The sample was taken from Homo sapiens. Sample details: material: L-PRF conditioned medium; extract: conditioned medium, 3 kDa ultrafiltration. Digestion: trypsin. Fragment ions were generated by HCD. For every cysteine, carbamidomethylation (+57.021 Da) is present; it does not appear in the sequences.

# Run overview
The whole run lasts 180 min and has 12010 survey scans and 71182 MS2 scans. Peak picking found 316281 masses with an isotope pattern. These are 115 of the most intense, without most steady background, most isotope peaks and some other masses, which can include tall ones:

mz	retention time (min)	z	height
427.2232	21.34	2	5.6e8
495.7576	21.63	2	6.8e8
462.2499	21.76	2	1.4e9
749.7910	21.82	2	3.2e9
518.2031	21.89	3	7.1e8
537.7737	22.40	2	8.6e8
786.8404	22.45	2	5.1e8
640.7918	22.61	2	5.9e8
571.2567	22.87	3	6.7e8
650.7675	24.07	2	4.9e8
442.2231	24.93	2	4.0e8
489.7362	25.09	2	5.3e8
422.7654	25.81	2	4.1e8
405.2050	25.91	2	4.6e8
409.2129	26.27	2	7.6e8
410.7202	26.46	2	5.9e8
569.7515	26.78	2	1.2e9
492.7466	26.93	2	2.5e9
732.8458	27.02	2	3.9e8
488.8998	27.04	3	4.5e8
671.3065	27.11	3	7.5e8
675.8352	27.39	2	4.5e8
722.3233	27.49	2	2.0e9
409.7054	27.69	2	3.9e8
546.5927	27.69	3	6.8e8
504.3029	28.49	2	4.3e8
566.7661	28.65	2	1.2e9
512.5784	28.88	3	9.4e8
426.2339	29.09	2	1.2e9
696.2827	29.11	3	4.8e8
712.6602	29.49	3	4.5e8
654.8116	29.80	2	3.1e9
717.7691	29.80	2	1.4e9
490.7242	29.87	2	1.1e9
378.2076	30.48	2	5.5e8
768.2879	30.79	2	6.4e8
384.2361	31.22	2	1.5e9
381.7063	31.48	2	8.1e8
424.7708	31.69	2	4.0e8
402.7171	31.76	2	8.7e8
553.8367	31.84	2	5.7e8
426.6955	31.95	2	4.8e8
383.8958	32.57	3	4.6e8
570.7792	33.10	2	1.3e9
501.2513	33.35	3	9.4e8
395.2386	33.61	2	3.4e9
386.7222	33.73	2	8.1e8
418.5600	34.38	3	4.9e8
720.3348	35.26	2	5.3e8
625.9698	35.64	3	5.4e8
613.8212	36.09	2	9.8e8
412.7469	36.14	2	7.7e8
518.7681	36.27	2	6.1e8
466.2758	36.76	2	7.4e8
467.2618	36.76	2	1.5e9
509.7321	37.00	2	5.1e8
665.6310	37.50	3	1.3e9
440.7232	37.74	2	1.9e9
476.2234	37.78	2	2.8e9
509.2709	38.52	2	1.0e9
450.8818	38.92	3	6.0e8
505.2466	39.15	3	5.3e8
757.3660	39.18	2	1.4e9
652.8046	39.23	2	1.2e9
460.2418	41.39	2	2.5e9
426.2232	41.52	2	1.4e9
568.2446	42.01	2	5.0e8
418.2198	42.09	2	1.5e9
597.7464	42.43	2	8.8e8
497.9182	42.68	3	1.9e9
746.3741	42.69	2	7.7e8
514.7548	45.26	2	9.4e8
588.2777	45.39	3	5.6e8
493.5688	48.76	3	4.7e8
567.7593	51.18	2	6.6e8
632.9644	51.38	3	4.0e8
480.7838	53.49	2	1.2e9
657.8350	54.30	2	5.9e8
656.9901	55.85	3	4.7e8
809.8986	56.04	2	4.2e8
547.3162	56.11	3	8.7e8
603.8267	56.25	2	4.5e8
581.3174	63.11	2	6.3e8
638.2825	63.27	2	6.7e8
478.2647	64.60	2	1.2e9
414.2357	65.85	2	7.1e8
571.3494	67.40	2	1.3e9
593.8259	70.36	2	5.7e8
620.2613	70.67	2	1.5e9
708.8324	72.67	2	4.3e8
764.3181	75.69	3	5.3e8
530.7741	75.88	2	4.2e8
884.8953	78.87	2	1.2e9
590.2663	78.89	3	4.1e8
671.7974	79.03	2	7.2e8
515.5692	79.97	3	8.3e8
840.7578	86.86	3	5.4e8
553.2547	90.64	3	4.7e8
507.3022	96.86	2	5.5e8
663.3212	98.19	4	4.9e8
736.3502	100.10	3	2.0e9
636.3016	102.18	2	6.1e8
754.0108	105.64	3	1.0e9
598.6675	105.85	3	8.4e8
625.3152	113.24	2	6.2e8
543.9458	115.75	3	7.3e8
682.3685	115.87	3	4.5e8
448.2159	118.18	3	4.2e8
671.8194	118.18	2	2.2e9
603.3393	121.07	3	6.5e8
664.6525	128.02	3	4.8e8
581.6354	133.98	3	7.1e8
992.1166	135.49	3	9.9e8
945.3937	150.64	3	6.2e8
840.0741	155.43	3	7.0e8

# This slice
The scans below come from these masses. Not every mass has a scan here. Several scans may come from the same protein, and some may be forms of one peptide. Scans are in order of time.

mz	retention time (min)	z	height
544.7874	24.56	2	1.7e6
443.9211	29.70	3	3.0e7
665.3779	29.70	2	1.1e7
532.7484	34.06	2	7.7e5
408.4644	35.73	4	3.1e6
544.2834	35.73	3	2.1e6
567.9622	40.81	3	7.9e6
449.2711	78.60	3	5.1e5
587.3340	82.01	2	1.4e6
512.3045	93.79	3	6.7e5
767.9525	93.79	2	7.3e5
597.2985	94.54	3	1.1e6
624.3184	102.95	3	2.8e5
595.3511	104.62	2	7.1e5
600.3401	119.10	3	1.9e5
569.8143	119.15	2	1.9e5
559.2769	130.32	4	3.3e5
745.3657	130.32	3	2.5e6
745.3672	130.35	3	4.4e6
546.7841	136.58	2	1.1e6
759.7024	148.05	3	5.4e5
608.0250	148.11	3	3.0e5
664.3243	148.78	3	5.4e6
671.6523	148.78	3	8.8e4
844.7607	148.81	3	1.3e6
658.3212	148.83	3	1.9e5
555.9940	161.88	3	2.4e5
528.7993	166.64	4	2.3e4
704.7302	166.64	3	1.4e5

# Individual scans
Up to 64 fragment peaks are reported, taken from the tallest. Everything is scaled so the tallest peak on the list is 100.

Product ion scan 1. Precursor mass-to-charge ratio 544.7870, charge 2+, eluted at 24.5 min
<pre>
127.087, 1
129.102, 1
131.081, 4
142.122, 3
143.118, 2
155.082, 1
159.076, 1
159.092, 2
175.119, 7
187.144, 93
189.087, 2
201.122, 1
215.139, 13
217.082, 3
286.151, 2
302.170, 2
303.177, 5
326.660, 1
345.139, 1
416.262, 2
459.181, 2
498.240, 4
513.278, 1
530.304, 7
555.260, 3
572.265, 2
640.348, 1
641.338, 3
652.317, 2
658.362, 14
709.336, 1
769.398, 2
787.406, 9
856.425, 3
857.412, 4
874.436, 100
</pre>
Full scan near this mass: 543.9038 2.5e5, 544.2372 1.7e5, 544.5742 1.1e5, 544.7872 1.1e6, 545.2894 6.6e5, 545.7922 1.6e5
Top candidate: TISEQNIQR
Posterior probability: 99%
From: Apolipoprotein B-100 (APOB, P04114)
Peaks accounted for:
mz,ion
874.44,y(7)
187.14,a(2)
658.36,y(5)
215.14,b(2)
787.41,y(6)
530.30,y(4)
175.12,y(1)
303.18,y(2)
857.41,y(7)-NH3
641.34,y(5)-NH3
217.08,int SE
856.43,y(7)-H2O
302.17,b(3)
189.09,int SE-CO
416.26,y(3)
459.18,int SEQN
286.15,y(2)-NH3
769.40,y(6)-H2O
345.14,int SEQ
201.12,int IS
513.28,y(4)-NH3

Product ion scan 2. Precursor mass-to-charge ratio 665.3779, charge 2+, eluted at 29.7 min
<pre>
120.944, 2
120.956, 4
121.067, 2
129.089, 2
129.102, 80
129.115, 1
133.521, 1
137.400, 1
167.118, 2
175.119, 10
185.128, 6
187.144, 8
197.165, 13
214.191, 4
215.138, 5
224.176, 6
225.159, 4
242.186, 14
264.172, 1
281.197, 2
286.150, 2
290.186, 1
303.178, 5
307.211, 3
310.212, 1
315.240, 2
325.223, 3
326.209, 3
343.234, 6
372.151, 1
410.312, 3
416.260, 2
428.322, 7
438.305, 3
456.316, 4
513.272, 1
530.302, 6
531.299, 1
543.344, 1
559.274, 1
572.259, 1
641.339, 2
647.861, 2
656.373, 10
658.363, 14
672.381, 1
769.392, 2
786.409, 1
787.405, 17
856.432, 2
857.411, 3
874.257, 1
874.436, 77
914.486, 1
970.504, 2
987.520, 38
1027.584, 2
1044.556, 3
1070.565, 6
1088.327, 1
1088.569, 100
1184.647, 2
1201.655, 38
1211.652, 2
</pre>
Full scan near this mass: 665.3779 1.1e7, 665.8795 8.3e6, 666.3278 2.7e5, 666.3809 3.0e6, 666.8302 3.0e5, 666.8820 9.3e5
Compared with scan 1, the neutral mass is about 241.18 Da heavier. The peaks in common include that scan's y(1), y(2), y(3), y(4), y(5), y(6) and y(7). Shifted by that mass: scan 1's b(2) to 456.32 (b(4) here), b(3) to 543.34 (b(5) here).
Top candidate: KLTISEQNIQR
Posterior probability: 99%
From: Apolipoprotein B-100 (APOB, P04114)
Peaks accounted for:
mz,ion
1088.57,y(9)
874.44,y(7)
1201.66,y(10)
987.52,y(8)
787.41,y(6)
658.36,y(5)
242.19,b(2)
175.12,y(1)
656.37,precursor-H2O++
187.14,int LT-CO
428.32,a(4)
343.23,b(3)
224.18,b(2)-H2O
1070.57,y(9)-H2O
530.30,y(4)
215.14,int LT
303.18,y(2)
456.32,b(4)
214.19,a(2)
225.16,b(2)-NH3
438.31,b(4)-H2O
325.22,b(3)-H2O
326.21,b(3)-NH3
857.41,y(7)-NH3
641.34,y(5)-NH3
286.15,y(2)-NH3
416.26,y(3)
856.43,y(7)-H2O
970.50,y(8)-NH3
315.24,a(3)
1027.58,b(9)
769.39,y(6)-H2O
672.38,b(6)
914.49,b(8)
513.27,y(4)-NH3
543.34,b(5)
129.12,immonium R
372.15,int EQN

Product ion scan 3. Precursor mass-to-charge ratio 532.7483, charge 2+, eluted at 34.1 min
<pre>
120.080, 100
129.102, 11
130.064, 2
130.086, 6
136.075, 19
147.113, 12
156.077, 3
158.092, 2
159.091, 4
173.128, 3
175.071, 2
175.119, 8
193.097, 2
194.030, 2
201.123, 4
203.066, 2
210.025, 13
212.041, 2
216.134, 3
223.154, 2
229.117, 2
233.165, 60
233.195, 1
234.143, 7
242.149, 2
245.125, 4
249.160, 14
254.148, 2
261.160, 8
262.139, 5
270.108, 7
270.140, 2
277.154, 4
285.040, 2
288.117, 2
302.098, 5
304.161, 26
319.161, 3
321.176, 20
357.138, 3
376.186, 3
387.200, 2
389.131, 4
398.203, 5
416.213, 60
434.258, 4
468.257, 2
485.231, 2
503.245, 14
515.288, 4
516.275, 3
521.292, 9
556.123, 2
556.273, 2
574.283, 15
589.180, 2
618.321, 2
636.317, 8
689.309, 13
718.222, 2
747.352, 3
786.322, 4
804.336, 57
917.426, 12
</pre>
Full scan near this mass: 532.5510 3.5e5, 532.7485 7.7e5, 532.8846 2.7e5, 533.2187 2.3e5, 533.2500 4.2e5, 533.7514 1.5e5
Top candidate: FLDDASPGDK
Posterior probability: 99%
From: Apolipoprotein B-100 (APOB, P04114)
Peaks accounted for:
mz,ion
120.08,immonium F
416.21,y(4)
233.17,a(2)
804.34,y(8)
574.28,y(6)
503.25,y(5)
689.31,y(7)
917.43,y(9)
147.11,y(1)
129.10,y(1)-H2O
261.16,b(2)
270.11,int PGD
130.09,y(1)-NH3
398.20,y(4)-H2O
262.14,y(2)
302.10,int DDA
786.32,y(8)-H2O
389.13,int DDAS
201.12,int LD-CO
319.16,y(3)
357.14,int SPGD
376.19,b(3)
485.23,y(5)-H2O
556.27,y(6)-H2O
229.12,int LD

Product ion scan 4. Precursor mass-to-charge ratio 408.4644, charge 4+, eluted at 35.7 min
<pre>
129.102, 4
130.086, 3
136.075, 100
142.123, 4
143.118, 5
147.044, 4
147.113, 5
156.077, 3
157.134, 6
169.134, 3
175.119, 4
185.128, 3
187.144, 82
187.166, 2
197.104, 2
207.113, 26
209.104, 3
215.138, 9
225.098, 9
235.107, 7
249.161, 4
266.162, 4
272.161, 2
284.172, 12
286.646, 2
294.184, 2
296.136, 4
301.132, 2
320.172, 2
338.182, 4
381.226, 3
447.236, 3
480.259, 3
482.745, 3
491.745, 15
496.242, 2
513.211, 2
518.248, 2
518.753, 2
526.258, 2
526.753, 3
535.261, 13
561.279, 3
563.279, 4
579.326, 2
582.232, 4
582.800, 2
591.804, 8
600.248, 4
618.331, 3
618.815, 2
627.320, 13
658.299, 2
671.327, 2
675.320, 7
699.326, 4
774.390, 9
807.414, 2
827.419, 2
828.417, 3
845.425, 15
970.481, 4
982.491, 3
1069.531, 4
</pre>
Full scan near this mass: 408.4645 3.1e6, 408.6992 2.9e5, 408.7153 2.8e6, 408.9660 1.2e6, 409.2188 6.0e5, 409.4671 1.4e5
Top candidate: TLYALSHAVNNYHK
Posterior probability: 99%
From: Apolipoprotein B-100 (APOB, P04114)
Peaks accounted for:
mz,ion
136.08,immonium Y
187.14,a(2)
207.11,int YA-CO
491.75,y(8)++
845.43,y(7)
627.32,y(11)++
535.26,y(9)++
284.17,y(2)
215.14,b(2)
774.39,y(6)
225.10,int SH
591.80,y(10)++
235.11,int YA
675.32,y(5)
157.13,int AL-CO
147.11,y(1)
266.16,y(2)-H2O
129.10,y(1)-H2O
296.14,int SHA
338.18,int LSH
209.10,int HA
526.75,y(9)-NH3++
561.28,y(4)
130.09,y(1)-NH3
447.24,y(3)
185.13,int AL
982.49,y(8)
197.10,int SH-CO
320.17,int LSH-H2O
526.26,y(9)-H2O++
618.82,y(11)-NH3++
582.80,y(10)-H2O++
301.13,int YH
658.30,y(5)-NH3
272.16,int ALS

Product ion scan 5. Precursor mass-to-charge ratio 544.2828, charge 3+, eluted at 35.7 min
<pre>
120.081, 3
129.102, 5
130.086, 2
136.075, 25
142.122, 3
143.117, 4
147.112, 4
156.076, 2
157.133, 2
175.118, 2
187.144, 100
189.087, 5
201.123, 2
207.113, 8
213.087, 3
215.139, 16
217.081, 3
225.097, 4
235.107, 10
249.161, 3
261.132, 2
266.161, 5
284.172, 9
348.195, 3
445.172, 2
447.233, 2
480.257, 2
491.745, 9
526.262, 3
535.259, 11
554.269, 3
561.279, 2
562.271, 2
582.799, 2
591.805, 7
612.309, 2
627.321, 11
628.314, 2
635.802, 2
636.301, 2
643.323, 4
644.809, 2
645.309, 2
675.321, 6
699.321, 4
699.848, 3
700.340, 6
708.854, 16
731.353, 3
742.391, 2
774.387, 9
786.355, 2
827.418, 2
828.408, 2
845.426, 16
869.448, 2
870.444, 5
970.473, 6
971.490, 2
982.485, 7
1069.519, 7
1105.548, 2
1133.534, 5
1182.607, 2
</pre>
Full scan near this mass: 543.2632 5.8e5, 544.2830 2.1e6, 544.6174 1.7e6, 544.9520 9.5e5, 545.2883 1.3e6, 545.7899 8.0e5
The same neutral mass as scan 4, in a different charge state and at about the same time. The peaks in common include scan 4's y(5), y(6), y(7), y(8), y(8)++, y(9)++, y(10)++ and y(11)++.
Top candidate: TLYALSHAVNNYHK
Posterior probability: 99%
From: Apolipoprotein B-100 (APOB, P04114)
Peaks accounted for:
mz,ion
187.14,a(2)
136.08,immonium Y
845.43,y(7)
708.85,y(12)++
215.14,b(2)
627.32,y(11)++
535.26,y(9)++
235.11,int YA
284.17,y(2)
491.75,y(8)++
774.39,y(6)
207.11,int YA-CO
1069.52,y(9)
982.49,y(8)
591.81,y(10)++
675.32,y(5)
700.34,y(12)-NH3++
129.10,y(1)-H2O
266.16,y(2)-H2O
225.10,int SH
147.11,y(1)
699.85,y(12)-H2O++
526.26,y(9)-H2O++
130.09,y(1)-NH3
828.41,y(7)-NH3
201.12,int LS
447.23,y(3)
561.28,y(4)
1182.61,y(10)
582.80,y(10)-H2O++

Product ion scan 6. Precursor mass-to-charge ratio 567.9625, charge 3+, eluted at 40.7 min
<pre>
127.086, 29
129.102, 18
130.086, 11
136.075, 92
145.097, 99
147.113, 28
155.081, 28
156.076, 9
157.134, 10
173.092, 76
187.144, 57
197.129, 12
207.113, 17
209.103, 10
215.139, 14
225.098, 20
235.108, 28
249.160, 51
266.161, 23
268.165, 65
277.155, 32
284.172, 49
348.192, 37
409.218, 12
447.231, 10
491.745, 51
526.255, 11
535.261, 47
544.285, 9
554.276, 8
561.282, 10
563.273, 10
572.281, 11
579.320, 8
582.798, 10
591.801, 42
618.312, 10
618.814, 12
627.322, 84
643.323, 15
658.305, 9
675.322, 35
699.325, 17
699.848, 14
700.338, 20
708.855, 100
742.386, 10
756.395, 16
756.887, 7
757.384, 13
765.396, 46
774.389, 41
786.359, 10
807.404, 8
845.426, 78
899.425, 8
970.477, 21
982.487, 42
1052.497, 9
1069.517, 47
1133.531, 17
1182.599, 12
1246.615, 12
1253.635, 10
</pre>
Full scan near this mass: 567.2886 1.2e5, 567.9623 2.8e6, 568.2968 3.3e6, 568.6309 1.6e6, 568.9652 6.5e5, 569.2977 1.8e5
Relative to scan 4, the neutral mass is about 71.04 Da heavier. Shared peaks include scan 4's y(5), y(6), y(7), y(8), y(8)++, y(9)++, y(10)++ and y(11)++.
Top candidate: ATLYALSHAVNNYHK
Posterior probability: 99%
From: Apolipoprotein B-100 (APOB, P04114)
Peaks accounted for:
mz,ion
708.86,y(12)++
145.10,a(2)
136.08,immonium Y
627.32,y(11)++
845.43,y(7)
173.09,b(2)
268.17,b(3)-H2O
187.14,int TL-CO
491.75,y(8)++
249.16,int LY-CO
284.17,y(2)
535.26,y(9)++
1069.52,y(9)
765.40,y(13)++
591.80,y(10)++
982.49,y(8)
774.39,y(6)
348.19,int LYA
675.32,y(5)
277.16,int LY
155.08,b(2)-H2O
147.11,y(1)
235.11,int YA
266.16,y(2)-H2O
225.10,int SH
700.34,y(12)-NH3++
129.10,y(1)-H2O
207.11,int YA-CO
756.40,y(13)-H2O++
699.85,y(12)-H2O++
215.14,int TL
757.38,y(13)-NH3++ isotope
618.81,y(11)-NH3++
1182.60,y(10)
197.13,int TL-H2O
409.22,int ALSH
130.09,y(1)-NH3
526.26,y(9)-H2O++
447.23,y(3)
561.28,y(4)
1253.64,y(11)
582.80,y(10)-H2O++
618.31,y(11)-H2O++
209.10,int HA
544.29,y(14)+++
1052.50,y(9)-NH3
807.40,y(14)-NH3++
756.89,y(13)-NH3++

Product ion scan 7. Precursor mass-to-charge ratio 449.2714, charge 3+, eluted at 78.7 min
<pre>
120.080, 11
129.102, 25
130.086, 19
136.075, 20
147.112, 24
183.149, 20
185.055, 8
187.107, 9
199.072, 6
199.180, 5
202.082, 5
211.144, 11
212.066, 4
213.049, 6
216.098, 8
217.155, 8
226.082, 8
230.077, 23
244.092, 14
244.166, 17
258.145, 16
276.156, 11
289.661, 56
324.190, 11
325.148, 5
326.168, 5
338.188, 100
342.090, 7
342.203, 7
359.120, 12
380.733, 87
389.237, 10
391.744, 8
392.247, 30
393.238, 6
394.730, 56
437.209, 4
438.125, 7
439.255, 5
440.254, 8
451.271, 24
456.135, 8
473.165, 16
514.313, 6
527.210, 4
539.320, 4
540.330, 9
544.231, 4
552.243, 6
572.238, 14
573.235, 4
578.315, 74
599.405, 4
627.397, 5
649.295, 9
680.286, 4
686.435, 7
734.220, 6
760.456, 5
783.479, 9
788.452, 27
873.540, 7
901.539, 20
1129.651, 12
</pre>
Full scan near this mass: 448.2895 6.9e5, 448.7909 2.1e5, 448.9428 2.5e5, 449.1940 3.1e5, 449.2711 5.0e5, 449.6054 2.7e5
Top candidate: RVHANPLLIDVV
Posterior probability: 98%
From: Apolipoprotein B-100 (APOB, P04114)
Peaks accounted for:
mz,ion
338.19,b(6)++
578.32,b(5)
289.66,b(5)++
394.73,b(7)++
788.45,b(7)
451.27,b(8)++
183.15,int PL-CO
901.54,b(8)
1129.65,b(10)
120.08,b(2)-NH3++
211.14,int PL
217.16,y(2)
873.54,a(8)
342.20,int LID
393.24,b(3)
760.46,a(7)

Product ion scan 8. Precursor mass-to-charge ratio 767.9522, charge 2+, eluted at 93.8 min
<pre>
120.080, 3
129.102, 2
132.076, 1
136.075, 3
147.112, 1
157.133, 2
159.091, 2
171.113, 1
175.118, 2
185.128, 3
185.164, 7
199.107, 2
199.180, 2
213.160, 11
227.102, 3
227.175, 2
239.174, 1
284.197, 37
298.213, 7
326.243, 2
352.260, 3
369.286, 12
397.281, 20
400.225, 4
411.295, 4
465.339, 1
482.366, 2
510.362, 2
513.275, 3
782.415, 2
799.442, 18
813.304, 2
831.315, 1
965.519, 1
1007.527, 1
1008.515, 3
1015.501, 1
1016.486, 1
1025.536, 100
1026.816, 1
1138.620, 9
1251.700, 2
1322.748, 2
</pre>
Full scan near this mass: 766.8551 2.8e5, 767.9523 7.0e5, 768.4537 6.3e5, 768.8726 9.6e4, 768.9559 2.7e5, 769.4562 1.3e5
Top candidate: LVALIPEPSAQQLR
Posterior probability: 90%
From: Apolipoprotein B-100 (APOB, P04114)
Peaks accounted for:
mz,ion
1025.54,y(9)
284.20,b(3)
397.28,b(4)
799.44,y(7)
369.29,a(4)
213.16,b(2)
1138.62,y(10)
298.21,int ALI
185.16,a(2)
400.23,y(7)++
1008.52,y(9)-NH3
513.28,y(9)++
227.10,int PE
185.13,int AL
1322.75,y(12)
199.18,int LI-CO
227.18,int LI
157.13,int AL-CO
175.12,y(1)
1251.70,y(11)
482.37,a(5)
510.36,b(5)
199.11,int PE-CO
782.42,y(7)-NH3
171.11,int VA
1007.53,y(9)-H2O

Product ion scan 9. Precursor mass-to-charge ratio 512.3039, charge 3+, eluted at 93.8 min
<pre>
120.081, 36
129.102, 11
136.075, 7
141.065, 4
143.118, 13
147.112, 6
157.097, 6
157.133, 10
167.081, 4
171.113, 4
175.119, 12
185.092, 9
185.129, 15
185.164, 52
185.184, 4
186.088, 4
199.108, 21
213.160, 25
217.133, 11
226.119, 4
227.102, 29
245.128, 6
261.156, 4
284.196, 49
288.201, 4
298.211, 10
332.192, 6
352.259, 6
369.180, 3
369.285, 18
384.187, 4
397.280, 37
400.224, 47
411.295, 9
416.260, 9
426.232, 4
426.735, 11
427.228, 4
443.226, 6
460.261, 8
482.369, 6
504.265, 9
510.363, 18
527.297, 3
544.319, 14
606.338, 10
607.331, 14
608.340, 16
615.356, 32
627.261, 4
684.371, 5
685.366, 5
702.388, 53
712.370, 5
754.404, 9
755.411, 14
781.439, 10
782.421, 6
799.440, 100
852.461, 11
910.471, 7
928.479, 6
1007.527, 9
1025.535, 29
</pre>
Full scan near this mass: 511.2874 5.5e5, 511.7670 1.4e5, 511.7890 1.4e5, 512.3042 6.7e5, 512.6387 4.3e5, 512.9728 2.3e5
The same neutral mass as scan 8, at another charge and at about the same time. The peaks in common include that scan's b(2), b(3), b(4), b(5), y(1), y(7), y(7)++ and y(9).
Top candidate: LVALIPEPSAQQLR
Posterior probability: 99%
From: Apolipoprotein B-100 (APOB, P04114)
Peaks accounted for:
mz,ion
799.44,y(7)
702.39,y(6)
185.16,a(2)
284.20,b(3)
400.22,y(7)++
397.28,b(4)
615.36,y(5)
1025.54,y(9)
227.10,int PE
213.16,b(2)
199.11,int PE-CO
369.29,a(4)
510.36,b(5)
185.13,int AL
544.32,y(4)
143.12,int VA-CO
175.12,y(1)
298.21,int ALI
157.13,int AL-CO
416.26,y(3)
1007.53,y(9)-H2O
185.09,int PS
504.27,y(9)-H2O++
910.47,y(8)-H2O
157.10,int PS-CO
782.42,y(7)-NH3
482.37,a(5)
928.48,y(8)
684.37,y(6)-H2O
685.37,y(6)-NH3
171.11,int VA
167.08,int PS-H2O
384.19,int PSAQ
288.20,y(2)
527.30,y(4)-NH3

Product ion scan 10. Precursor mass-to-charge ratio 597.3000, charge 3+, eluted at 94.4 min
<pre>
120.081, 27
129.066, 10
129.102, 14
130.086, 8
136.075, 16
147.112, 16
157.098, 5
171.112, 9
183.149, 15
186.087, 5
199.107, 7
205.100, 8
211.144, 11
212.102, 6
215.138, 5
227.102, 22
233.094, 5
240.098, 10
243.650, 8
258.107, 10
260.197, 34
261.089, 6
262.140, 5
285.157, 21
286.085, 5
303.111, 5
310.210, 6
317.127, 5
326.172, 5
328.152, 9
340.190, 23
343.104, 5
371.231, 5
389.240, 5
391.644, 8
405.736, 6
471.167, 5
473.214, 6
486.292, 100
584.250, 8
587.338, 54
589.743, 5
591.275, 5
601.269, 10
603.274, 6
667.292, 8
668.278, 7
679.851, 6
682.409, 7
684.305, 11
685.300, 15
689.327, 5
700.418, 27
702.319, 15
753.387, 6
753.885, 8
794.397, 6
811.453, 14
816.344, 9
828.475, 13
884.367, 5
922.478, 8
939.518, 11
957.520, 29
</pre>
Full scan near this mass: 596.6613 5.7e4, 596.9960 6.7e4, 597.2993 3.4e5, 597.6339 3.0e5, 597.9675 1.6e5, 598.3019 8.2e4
Top candidate: IGNMGQTMEQLTPELK
Posterior probability: 99%
From: Apolipoprotein B-100 (APOB, P04114)
Peaks accounted for:
mz,ion
486.29,y(4)
587.34,y(5)
260.20,y(2)
957.52,y(8)
700.42,y(6)
227.10,int PE
285.16,b(3)
147.11,y(1)
685.30,b(7)-NH3
702.32,b(7)
129.10,y(1)-H2O
811.45,y(7)-NH3
828.48,y(7)
939.52,y(8)-H2O
684.31,b(7)-H2O
240.10,int EQ-H2O
258.11,int EQ
601.27,b(6)
171.11,b(2)
328.15,int TPE
816.34,b(8)-NH3
130.09,y(1)-NH3
584.25,b(6)-NH3
243.65,y(4)++
205.10,int TM-CO
682.41,y(6)-H2O
199.11,int TP
261.09,int ME
405.74,y(7)-H2O++
473.21,b(5)
233.09,int TM
389.24,y(3)
317.13,int MGQ
186.09,int GQ
371.23,y(3)-H2O
303.11,int GNM
215.14,int LT

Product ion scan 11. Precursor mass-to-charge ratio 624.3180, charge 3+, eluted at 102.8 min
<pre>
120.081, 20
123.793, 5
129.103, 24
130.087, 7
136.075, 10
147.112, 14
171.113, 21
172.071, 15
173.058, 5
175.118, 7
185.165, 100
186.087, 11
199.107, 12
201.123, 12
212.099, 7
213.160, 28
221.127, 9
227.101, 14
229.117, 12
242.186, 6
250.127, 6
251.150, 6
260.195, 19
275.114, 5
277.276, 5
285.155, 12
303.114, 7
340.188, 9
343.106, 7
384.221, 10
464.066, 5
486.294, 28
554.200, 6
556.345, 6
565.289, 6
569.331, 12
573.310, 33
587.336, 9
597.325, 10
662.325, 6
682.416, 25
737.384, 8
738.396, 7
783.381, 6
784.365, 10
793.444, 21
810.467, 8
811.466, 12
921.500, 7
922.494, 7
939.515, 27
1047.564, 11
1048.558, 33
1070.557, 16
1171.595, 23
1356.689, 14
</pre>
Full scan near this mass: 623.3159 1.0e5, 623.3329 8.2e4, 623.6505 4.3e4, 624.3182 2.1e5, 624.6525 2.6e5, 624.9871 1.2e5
Relative to scan 10, the neutral mass is about 81.05 Da heavier. The peaks in common include scan 10's y(1), y(2) and y(4).
Top candidate: VIGNMGQTMEQLT[Dehydrated]PELK
Posterior probability: 85%
From: Apolipoprotein B-100 (APOB, P04114)
Peaks accounted for:
mz,ion
185.17,a(2)
213.16,b(2)
486.29,y(4)
939.52,y(8)
682.42,y(6)
129.10,y(1)-H2O
1171.60,y(10)
793.44,y(7)-NH3
171.11,int IG
260.20,y(2)
1070.56,y(9)
172.07,int GN
1356.69,y(12)
147.11,y(1)
227.10,int PE
569.33,y(5)
199.11,int PE-CO
285.16,int IGN
186.09,int GQ
384.22,b(4)
784.37,b(8)-NH3
340.19,int PEL
810.47,y(7)
922.49,y(8)-NH3
921.50,y(8)-H2O
130.09,y(1)-NH3
303.11,int GNM
783.38,b(8)-H2O
242.19,a(3)

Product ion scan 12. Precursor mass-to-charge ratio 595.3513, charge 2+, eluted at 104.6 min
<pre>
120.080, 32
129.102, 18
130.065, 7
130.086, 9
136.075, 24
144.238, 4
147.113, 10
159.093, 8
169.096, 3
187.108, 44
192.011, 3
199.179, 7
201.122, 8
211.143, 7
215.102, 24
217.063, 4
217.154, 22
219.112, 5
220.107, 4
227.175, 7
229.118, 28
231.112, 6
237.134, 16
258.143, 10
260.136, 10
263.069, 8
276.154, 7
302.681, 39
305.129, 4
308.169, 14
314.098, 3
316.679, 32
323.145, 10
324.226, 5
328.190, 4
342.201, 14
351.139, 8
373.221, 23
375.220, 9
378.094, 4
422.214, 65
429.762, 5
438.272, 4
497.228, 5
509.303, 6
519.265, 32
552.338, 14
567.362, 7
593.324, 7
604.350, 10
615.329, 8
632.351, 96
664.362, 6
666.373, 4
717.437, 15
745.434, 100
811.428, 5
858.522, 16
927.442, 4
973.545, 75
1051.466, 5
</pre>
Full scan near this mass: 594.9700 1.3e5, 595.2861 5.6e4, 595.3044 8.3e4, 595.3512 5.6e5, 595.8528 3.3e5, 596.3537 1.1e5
Relative to scan 7, this peptide measures about 156.10 Da lighter. The peaks in common include scan 7's y(2). Shifted by that mass, divided by the ion's charge: scan 7's b(3) to 237.13 (b(2) here), b(5) to 422.21 (b(4) here), b(6)++ to 260.14 (b(5)++ here), b(7) to 632.35 (b(6) here), b(7)++ to 316.68 (b(6)++ here).
Top candidate: VHANPLLIDVV
Posterior probability: 99%
From: Apolipoprotein B-100 (APOB, P04114)
Peaks accounted for:
mz,ion
745.43,b(7)
632.35,b(6)
973.55,b(9)
422.21,b(4)
187.11,int DV-CO
316.68,b(6)++
519.27,b(5)
229.12,int ID
215.10,int DV
373.22,b(7)++
217.15,y(2)
237.13,b(2)
858.52,b(8)
717.44,a(7)
308.17,b(3)
342.20,int LID
552.34,int PLLID
260.14,b(5)++
323.15,int HAN
615.33,b(6)-NH3
201.12,int ID-CO
199.18,int LL-CO
211.14,int PL
227.18,int LL
324.23,int PLL
429.76,b(8)++
438.27,int NPLL

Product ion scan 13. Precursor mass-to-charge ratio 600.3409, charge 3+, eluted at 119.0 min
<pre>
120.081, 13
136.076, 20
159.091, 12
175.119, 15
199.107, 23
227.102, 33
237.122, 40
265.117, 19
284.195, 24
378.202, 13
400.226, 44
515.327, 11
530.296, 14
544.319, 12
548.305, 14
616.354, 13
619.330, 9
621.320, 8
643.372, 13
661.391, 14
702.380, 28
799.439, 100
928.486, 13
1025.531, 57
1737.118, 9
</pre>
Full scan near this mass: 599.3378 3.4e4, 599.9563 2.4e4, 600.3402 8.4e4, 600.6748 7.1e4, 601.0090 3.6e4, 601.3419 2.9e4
Against scan 9, this peptide measures about 264.11 Da heavier. Shared peaks include that scan's y(1), y(4), y(6), y(7), y(7)++, y(8) and y(9). Shifted by that mass: scan 9's b(3) to 548.31 (b(5) here), b(4) to 661.39 (b(6) here).
Top candidate: TYLVALIPEPSAQQLR
Posterior probability: 99%
From: Apolipoprotein B-100 (APOB, P04114)
Peaks accounted for:
mz,ion
799.44,y(7)
1025.53,y(9)
400.23,y(7)++
237.12,a(2)
227.10,int PE
702.38,y(6)
284.20,int LVA
199.11,int PE-CO
136.08,immonium Y
265.12,b(2)
175.12,y(1)
548.31,b(5)
530.30,b(5)-H2O
661.39,b(6)
378.20,b(3)
928.49,y(8)
643.37,b(6)-H2O
544.32,y(4)

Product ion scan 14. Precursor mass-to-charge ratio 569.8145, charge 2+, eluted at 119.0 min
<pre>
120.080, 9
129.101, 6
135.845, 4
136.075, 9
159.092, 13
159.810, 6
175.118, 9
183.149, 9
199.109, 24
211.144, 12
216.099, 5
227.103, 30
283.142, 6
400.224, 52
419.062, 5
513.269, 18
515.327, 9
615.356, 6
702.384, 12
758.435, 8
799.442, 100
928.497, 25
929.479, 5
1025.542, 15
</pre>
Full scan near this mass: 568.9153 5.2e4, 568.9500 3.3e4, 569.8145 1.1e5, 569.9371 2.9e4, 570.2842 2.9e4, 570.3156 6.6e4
Against scan 8, this peptide measures about 396.28 Da lighter. Recurring here: scan 8's y(1), y(7), y(7)++, y(9) and y(9)++.
Top candidate: IPEPSAQQLR
Posterior probability: 99%
From: Apolipoprotein B-100 (APOB, P04114)
Peaks accounted for:
mz,ion
799.44,y(7)
400.22,y(7)++
227.10,int PE
199.11,int PE-CO
513.27,y(9)++
1025.54,y(9)
211.14,b(2)
702.38,y(6)
183.15,a(2)
175.12,y(1)
615.36,y(5)

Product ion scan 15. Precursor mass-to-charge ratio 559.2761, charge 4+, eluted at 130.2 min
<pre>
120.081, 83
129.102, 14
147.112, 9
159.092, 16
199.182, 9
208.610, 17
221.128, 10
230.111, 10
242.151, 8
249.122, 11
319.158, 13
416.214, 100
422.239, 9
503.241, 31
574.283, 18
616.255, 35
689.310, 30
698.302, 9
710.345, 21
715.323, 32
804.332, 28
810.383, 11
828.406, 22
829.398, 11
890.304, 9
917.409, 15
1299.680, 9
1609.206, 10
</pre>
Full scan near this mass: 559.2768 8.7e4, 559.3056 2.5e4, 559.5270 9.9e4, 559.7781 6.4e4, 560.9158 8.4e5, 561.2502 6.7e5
Compared with scan 3, the neutral mass is about 1169.59 Da heavier. Recurring here: that scan's y(1), y(3), y(4), y(5), y(6), y(7), y(8) and y(9).
Top candidate: DKDQEVLLQTFLDDASPGDK
Posterior probability: 99%
From: Apolipoprotein B-100 (APOB, P04114)
Peaks accounted for:
mz,ion
416.21,y(4)
120.08,immonium F
616.26,b(5)
715.32,b(6)
503.24,y(5)
689.31,y(7)
804.33,y(8)
828.41,b(7)
574.28,y(6)
208.61,y(4)++
917.41,y(9)
129.10,y(1)-H2O
319.16,y(3)
249.12,int TF
810.38,b(7)-H2O
221.13,int TF-CO
230.11,int QT
147.11,y(1)
698.30,b(6)-NH3
1299.68,b(11)-H2O
242.15,int LQ

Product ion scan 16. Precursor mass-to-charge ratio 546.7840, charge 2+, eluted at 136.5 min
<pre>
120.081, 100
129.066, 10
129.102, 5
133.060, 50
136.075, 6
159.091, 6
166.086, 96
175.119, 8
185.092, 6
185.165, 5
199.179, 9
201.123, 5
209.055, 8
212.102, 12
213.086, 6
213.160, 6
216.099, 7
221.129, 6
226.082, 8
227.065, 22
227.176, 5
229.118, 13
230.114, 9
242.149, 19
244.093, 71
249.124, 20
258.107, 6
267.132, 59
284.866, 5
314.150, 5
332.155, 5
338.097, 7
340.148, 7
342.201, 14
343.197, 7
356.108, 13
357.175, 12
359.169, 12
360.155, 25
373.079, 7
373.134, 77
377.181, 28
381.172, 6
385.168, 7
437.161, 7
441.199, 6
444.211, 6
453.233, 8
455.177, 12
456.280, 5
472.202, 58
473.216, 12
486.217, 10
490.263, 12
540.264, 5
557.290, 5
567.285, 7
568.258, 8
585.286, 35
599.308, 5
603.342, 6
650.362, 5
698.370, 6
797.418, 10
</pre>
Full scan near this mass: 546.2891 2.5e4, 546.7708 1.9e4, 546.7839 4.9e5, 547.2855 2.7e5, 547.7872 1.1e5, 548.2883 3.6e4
Top candidate: DQEVLLQTF
Posterior probability: 99%
From: Apolipoprotein B-100 (APOB, P04114)
Peaks accounted for:
mz,ion
120.08,immonium F
166.09,y(1)
373.13,b(3)
244.09,b(2)
267.13,y(2)
472.20,b(4)
585.29,b(5)
377.18,y(3)-H2O
227.07,b(2)-NH3
249.12,y(2)-H2O
242.15,int LQ
342.20,int EVL
356.11,b(3)-NH3
229.12,int EV
357.18,int QEV
455.18,b(4)-NH3
212.10,int QT-H2O
490.26,y(4)-H2O
199.18,int LL-CO
230.11,int QT
226.08,b(2)-H2O
568.26,b(5)-NH3
343.20,int LQT
216.10,a(2)
444.21,a(4)
698.37,b(6)
258.11,int QE
213.16,int VL
185.17,int VL-CO
557.29,a(5)
227.18,int LL
456.28,int LLQT
201.12,int EV-CO

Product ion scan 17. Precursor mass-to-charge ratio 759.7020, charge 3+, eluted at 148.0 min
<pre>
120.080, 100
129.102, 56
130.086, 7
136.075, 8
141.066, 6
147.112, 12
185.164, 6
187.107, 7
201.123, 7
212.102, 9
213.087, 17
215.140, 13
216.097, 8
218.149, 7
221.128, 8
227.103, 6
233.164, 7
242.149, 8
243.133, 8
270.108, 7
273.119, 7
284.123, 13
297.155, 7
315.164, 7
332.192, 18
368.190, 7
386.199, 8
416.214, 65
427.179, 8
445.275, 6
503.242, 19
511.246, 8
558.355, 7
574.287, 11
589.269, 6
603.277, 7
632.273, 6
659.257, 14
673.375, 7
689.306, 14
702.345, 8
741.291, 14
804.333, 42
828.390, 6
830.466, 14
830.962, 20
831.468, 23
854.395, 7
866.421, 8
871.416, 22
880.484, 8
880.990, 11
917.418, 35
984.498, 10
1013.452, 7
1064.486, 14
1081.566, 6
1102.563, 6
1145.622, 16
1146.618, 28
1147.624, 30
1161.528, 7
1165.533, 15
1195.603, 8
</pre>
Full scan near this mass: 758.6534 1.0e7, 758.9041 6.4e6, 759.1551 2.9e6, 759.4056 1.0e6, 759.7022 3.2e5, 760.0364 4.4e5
Compared with scan 15, this peptide measures about 43.01 Da heavier. The peaks in common include that scan's y(1), y(4), y(5), y(6), y(7), y(8) and y(9). Shifted by that mass: scan 15's b(5) to 659.26, b(7) to 871.42.
Top candidate: [Carbamyl]-DKDQEVLLQTFLDDASPGDK
Posterior probability: 80%
From: Apolipoprotein B-100 (APOB, P04114), if the peptide is right
Peaks accounted for:
mz,ion
120.08,immonium F
416.21,y(4)
129.10,y(1)-H2O
804.33,y(8)
917.42,y(9)
871.42,b(7)
503.24,y(5)
1165.53,y(11)
741.29,b(6)-NH3
1064.49,y(10)
659.26,b(5)
689.31,y(7)
147.11,y(1)
574.29,y(6)
984.50,b(8)
1195.60,b(10)-H2O
242.15,int LQ
270.11,b(2)-NH3
130.09,y(1)-NH3
854.40,b(7)-NH3

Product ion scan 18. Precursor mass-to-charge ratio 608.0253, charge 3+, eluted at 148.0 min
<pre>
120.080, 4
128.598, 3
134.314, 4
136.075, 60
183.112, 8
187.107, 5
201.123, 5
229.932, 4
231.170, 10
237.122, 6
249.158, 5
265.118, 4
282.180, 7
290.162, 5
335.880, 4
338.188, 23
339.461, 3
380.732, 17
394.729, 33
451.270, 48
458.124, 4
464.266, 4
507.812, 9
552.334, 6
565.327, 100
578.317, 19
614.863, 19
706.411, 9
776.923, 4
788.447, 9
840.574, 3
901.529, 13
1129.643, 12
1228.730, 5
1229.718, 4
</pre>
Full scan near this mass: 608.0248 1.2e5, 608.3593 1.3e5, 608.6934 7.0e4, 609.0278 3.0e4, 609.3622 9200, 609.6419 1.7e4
Compared with scan 7, this peptide measures about 476.26 Da heavier. The peaks in common include scan 7's b(5), b(6)++, b(7), b(7)++, b(8), b(8)++ and b(10).
Top candidate: RVHANPLLIDVVTYLV
Posterior probability: 99%
From: Apolipoprotein B-100 (APOB, P04114)
Peaks accounted for:
mz,ion
565.33,b(10)++
136.08,immonium Y
451.27,b(8)++
394.73,b(7)++
338.19,b(6)++
614.86,b(11)++
578.32,b(5)
901.53,b(8)
1129.64,b(10)
231.17,y(2)
507.81,b(9)++
706.41,b(13)-NH3++
788.45,b(7)
183.11,int VT-H2O
552.33,int PLLID
237.12,int TY-CO
201.12,int VT
1228.73,b(11)
120.08,b(2)-NH3++
464.27,b(4)
265.12,int TY

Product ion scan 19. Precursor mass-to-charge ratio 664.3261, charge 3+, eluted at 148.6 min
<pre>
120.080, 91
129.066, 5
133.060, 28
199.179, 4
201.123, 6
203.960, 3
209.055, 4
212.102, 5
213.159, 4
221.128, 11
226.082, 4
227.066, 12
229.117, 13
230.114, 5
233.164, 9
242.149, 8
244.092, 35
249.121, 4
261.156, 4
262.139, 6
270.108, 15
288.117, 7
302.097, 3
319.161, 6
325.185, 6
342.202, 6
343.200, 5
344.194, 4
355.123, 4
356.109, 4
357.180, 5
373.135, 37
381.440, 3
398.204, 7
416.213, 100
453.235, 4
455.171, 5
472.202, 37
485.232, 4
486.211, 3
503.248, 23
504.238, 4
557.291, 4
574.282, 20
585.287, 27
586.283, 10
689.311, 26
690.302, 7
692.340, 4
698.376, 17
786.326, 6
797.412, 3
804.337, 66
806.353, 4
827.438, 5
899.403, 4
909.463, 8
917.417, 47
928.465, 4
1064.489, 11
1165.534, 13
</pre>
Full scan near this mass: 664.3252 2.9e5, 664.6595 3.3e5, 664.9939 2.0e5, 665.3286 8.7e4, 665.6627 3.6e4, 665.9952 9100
Compared with scan 15, the neutral mass is about 243.12 Da lighter. Shared peaks include that scan's y(3), y(4), y(5), y(6), y(7), y(8) and y(9). Shifted by that mass: that scan's b(5) to 373.14 (b(3) here), b(6) to 472.20 (b(4) here), b(7) to 585.29 (b(5) here).
Top candidate: DQEVLLQTFLDDASPGDK
Posterior probability: 99%
From: Apolipoprotein B-100 (APOB, P04114)
Peaks accounted for:
mz,ion
416.21,y(4)
120.08,immonium F
804.34,y(8)
917.42,y(9)
373.14,b(3)
472.20,b(4)
244.09,b(2)
585.29,b(5)
689.31,y(7)
503.25,y(5)
574.28,y(6)
698.38,b(6)
270.11,int PGD
1165.53,y(11)
229.12,int EV
227.07,b(2)-NH3
221.13,int TF-CO
1064.49,y(10)
242.15,int LQ
909.46,b(8)-H2O
398.20,y(4)-H2O
786.33,y(8)-H2O
319.16,y(3)
342.20,int EVL
201.12,int EV-CO
325.19,int LQT-H2O
262.14,y(2)
212.10,int QT-H2O
343.20,int LQT
230.11,int QT
213.16,int VL
249.12,int TF
485.23,y(5)-H2O
226.08,b(2)-H2O
557.29,a(5)
355.12,b(3)-H2O
899.40,y(9)-H2O
356.11,b(3)-NH3
302.10,int DDA

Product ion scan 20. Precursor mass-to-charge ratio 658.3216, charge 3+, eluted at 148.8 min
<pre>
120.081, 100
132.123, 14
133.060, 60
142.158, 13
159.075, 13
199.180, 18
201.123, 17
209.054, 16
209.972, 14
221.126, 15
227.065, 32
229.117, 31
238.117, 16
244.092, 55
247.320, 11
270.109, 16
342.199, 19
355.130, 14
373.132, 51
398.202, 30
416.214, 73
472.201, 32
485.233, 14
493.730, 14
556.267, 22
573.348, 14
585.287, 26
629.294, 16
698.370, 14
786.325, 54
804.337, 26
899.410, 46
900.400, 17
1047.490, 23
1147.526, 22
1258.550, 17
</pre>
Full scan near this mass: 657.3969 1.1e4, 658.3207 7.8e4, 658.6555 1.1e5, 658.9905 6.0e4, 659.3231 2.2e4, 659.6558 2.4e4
Against scan 19, the neutral mass is about 18.01 Da lighter. Recurring here: scan 19's b(2), b(3), b(4), b(5), b(6) and y(4). Shifted by that mass: scan 19's y(5) to 485.23, y(6) to 556.27, y(8) to 786.33, y(9) to 899.41, y(11) to 1147.53.
Top candidate: DQEVLLQTFLDDAS[Dehydrated]PGDK
Posterior probability: 80%
Other contenders: DQEVLLQTFLDDASPGD[Dehydrated]K, probability 10%
The site of the modification is ambiguous.
From: Apolipoprotein B-100 (APOB, P04114)
Peaks accounted for, assuming the first:
mz,ion
120.08,immonium F
416.21,y(4)
244.09,b(2)
786.33,y(8)
373.13,b(3)
899.41,y(9)
227.07,b(2)-NH3
472.20,b(4)
229.12,int EV
398.20,y(4)-H2O
585.29,b(5)
1147.53,y(11)
556.27,y(6)
342.20,int EVL
201.12,int EV-CO
1258.55,y(12)-NH3
270.11,int PGD
629.29,y(12)-H2O++
238.12,int AS[Dehydrated]P
485.23,y(5)
355.13,b(3)-H2O
698.37,b(6)

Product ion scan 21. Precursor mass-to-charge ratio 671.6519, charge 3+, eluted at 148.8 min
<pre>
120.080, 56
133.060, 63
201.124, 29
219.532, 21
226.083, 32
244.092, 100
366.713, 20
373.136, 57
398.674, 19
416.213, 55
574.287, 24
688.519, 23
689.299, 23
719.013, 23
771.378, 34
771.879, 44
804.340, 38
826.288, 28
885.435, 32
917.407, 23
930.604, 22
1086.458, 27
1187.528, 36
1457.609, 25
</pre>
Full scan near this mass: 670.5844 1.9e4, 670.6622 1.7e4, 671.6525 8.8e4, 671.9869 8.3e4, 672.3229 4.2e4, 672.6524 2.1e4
Top candidate: unknown

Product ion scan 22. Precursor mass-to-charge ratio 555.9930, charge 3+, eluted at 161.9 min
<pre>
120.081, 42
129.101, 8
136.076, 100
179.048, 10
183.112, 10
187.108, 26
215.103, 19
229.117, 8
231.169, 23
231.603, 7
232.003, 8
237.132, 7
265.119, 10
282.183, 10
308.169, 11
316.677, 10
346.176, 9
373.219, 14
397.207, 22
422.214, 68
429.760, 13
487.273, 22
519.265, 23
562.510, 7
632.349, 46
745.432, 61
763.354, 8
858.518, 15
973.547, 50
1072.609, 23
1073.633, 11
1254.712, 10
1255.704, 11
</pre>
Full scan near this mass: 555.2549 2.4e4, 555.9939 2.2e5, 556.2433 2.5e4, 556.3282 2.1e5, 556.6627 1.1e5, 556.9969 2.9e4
Relative to scan 18, this peptide measures about 156.10 Da lighter. Shared peaks include that scan's y(2). Shifted by that mass, divided by the ion's charge: that scan's b(4) to 308.17 (b(3) here), b(5) to 422.21 (b(4) here), b(7) to 632.35 (b(6) here), b(7)++ to 316.68 (b(6)++ here), b(8) to 745.43 (b(7) here).
Top candidate: VHANPLLIDVVTYLV
Posterior probability: 99%
From: Apolipoprotein B-100 (APOB, P04114)
Peaks accounted for:
mz,ion
136.08,immonium Y
422.21,b(4)
745.43,b(7)
973.55,b(9)
632.35,b(6)
187.11,int DV-CO
519.27,b(5)
1072.61,b(10)
231.17,y(2)
487.27,b(9)++
215.10,int DV
858.52,b(8)
373.22,b(7)++
429.76,b(8)++
308.17,b(3)
1255.70,b(12)-NH3
316.68,b(6)++
265.12,int TY
1254.71,b(12)-H2O
229.12,int ID
237.13,b(2)

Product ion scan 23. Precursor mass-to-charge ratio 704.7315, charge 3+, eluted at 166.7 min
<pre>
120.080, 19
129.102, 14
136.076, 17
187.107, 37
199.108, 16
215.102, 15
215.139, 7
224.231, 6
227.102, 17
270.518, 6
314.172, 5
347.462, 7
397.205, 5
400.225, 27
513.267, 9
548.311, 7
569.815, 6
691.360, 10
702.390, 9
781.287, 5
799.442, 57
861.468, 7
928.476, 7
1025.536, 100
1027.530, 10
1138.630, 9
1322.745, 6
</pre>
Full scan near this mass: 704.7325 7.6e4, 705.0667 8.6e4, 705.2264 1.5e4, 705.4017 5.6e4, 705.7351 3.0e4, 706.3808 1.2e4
Compared with scan 13, the neutral mass is about 313.17 Da heavier. Shared peaks include that scan's y(6), y(7), y(7)++, y(8) and y(9). Moved by the same mass: that scan's b(3) to 691.36 (b(6) here), b(5) to 861.47 (b(8) here).
Top candidate: DVVTYLVALIPEPSAQQLR
Posterior probability: 99%
From: Apolipoprotein B-100 (APOB, P04114)
Peaks accounted for:
mz,ion
1025.54,y(9)
799.44,y(7)
187.11,a(2)
400.23,y(7)++
136.08,immonium Y
227.10,int PE
199.11,int PE-CO
215.10,b(2)
691.36,b(6)
513.27,y(9)++
702.39,y(6)
1138.63,y(10)
861.47,b(8)
928.48,y(8)
1322.75,y(12)
569.82,y(10)++
397.21,b(4)-H2O
314.17,b(3)

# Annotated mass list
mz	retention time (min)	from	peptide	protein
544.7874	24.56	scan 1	TISEQNIQR	APOB
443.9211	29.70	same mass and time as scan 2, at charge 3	KLTISEQNIQR	APOB
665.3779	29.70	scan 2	KLTISEQNIQR	APOB
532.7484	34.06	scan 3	FLDDASPGDK	APOB
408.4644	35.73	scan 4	TLYALSHAVNNYHK	APOB
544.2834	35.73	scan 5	TLYALSHAVNNYHK	APOB
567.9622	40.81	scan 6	ATLYALSHAVNNYHK	APOB
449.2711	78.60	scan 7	RVHANPLLIDVV	APOB
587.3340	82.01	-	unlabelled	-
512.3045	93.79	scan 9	LVALIPEPSAQQLR	APOB
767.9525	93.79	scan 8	LVALIPEPSAQQLR	APOB
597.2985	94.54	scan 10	IGNMGQTMEQLTPELK	APOB
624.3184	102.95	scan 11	VIGNMGQTMEQLT[Dehydrated]PELK	APOB
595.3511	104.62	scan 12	VHANPLLIDVV	APOB
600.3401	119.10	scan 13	TYLVALIPEPSAQQLR	APOB
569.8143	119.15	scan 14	IPEPSAQQLR	APOB
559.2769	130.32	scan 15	DKDQEVLLQTFLDDASPGDK	APOB
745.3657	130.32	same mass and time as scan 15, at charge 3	DKDQEVLLQTFLDDASPGDK	APOB
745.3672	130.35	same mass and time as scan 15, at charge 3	DKDQEVLLQTFLDDASPGDK	APOB
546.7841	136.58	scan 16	DQEVLLQTF	APOB
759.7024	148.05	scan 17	[Carbamyl]-DKDQEVLLQTFLDDASPGDK (uncertain)	APOB, if the peptide is right
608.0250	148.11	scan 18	RVHANPLLIDVVTYLV	APOB
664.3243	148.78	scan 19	DQEVLLQTFLDDASPGDK	APOB
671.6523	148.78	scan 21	unlabelled	-
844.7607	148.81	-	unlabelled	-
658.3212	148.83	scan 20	DQEVLLQTFLDDAS[Dehydrated]PGDK (site uncertain)	APOB
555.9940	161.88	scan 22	VHANPLLIDVVTYLV	APOB
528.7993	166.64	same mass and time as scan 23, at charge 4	DVVTYLVALIPEPSAQQLR	APOB
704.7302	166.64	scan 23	DVVTYLVALIPEPSAQQLR	APOB

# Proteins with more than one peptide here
- Scans 1, 2, 3, 4, 5, 6, 7, 8, 9, 10, 11, 12, 13, 14, 15, 16, 18, 19, 20, 22 and 23: 18 peptides of Apolipoprotein B-100 (APOB, P04114). These scans cover residues 334-344, 400-427, 440-454, 491-507 and 538-557 of its 4563 residues. Scan 17 may belong here too.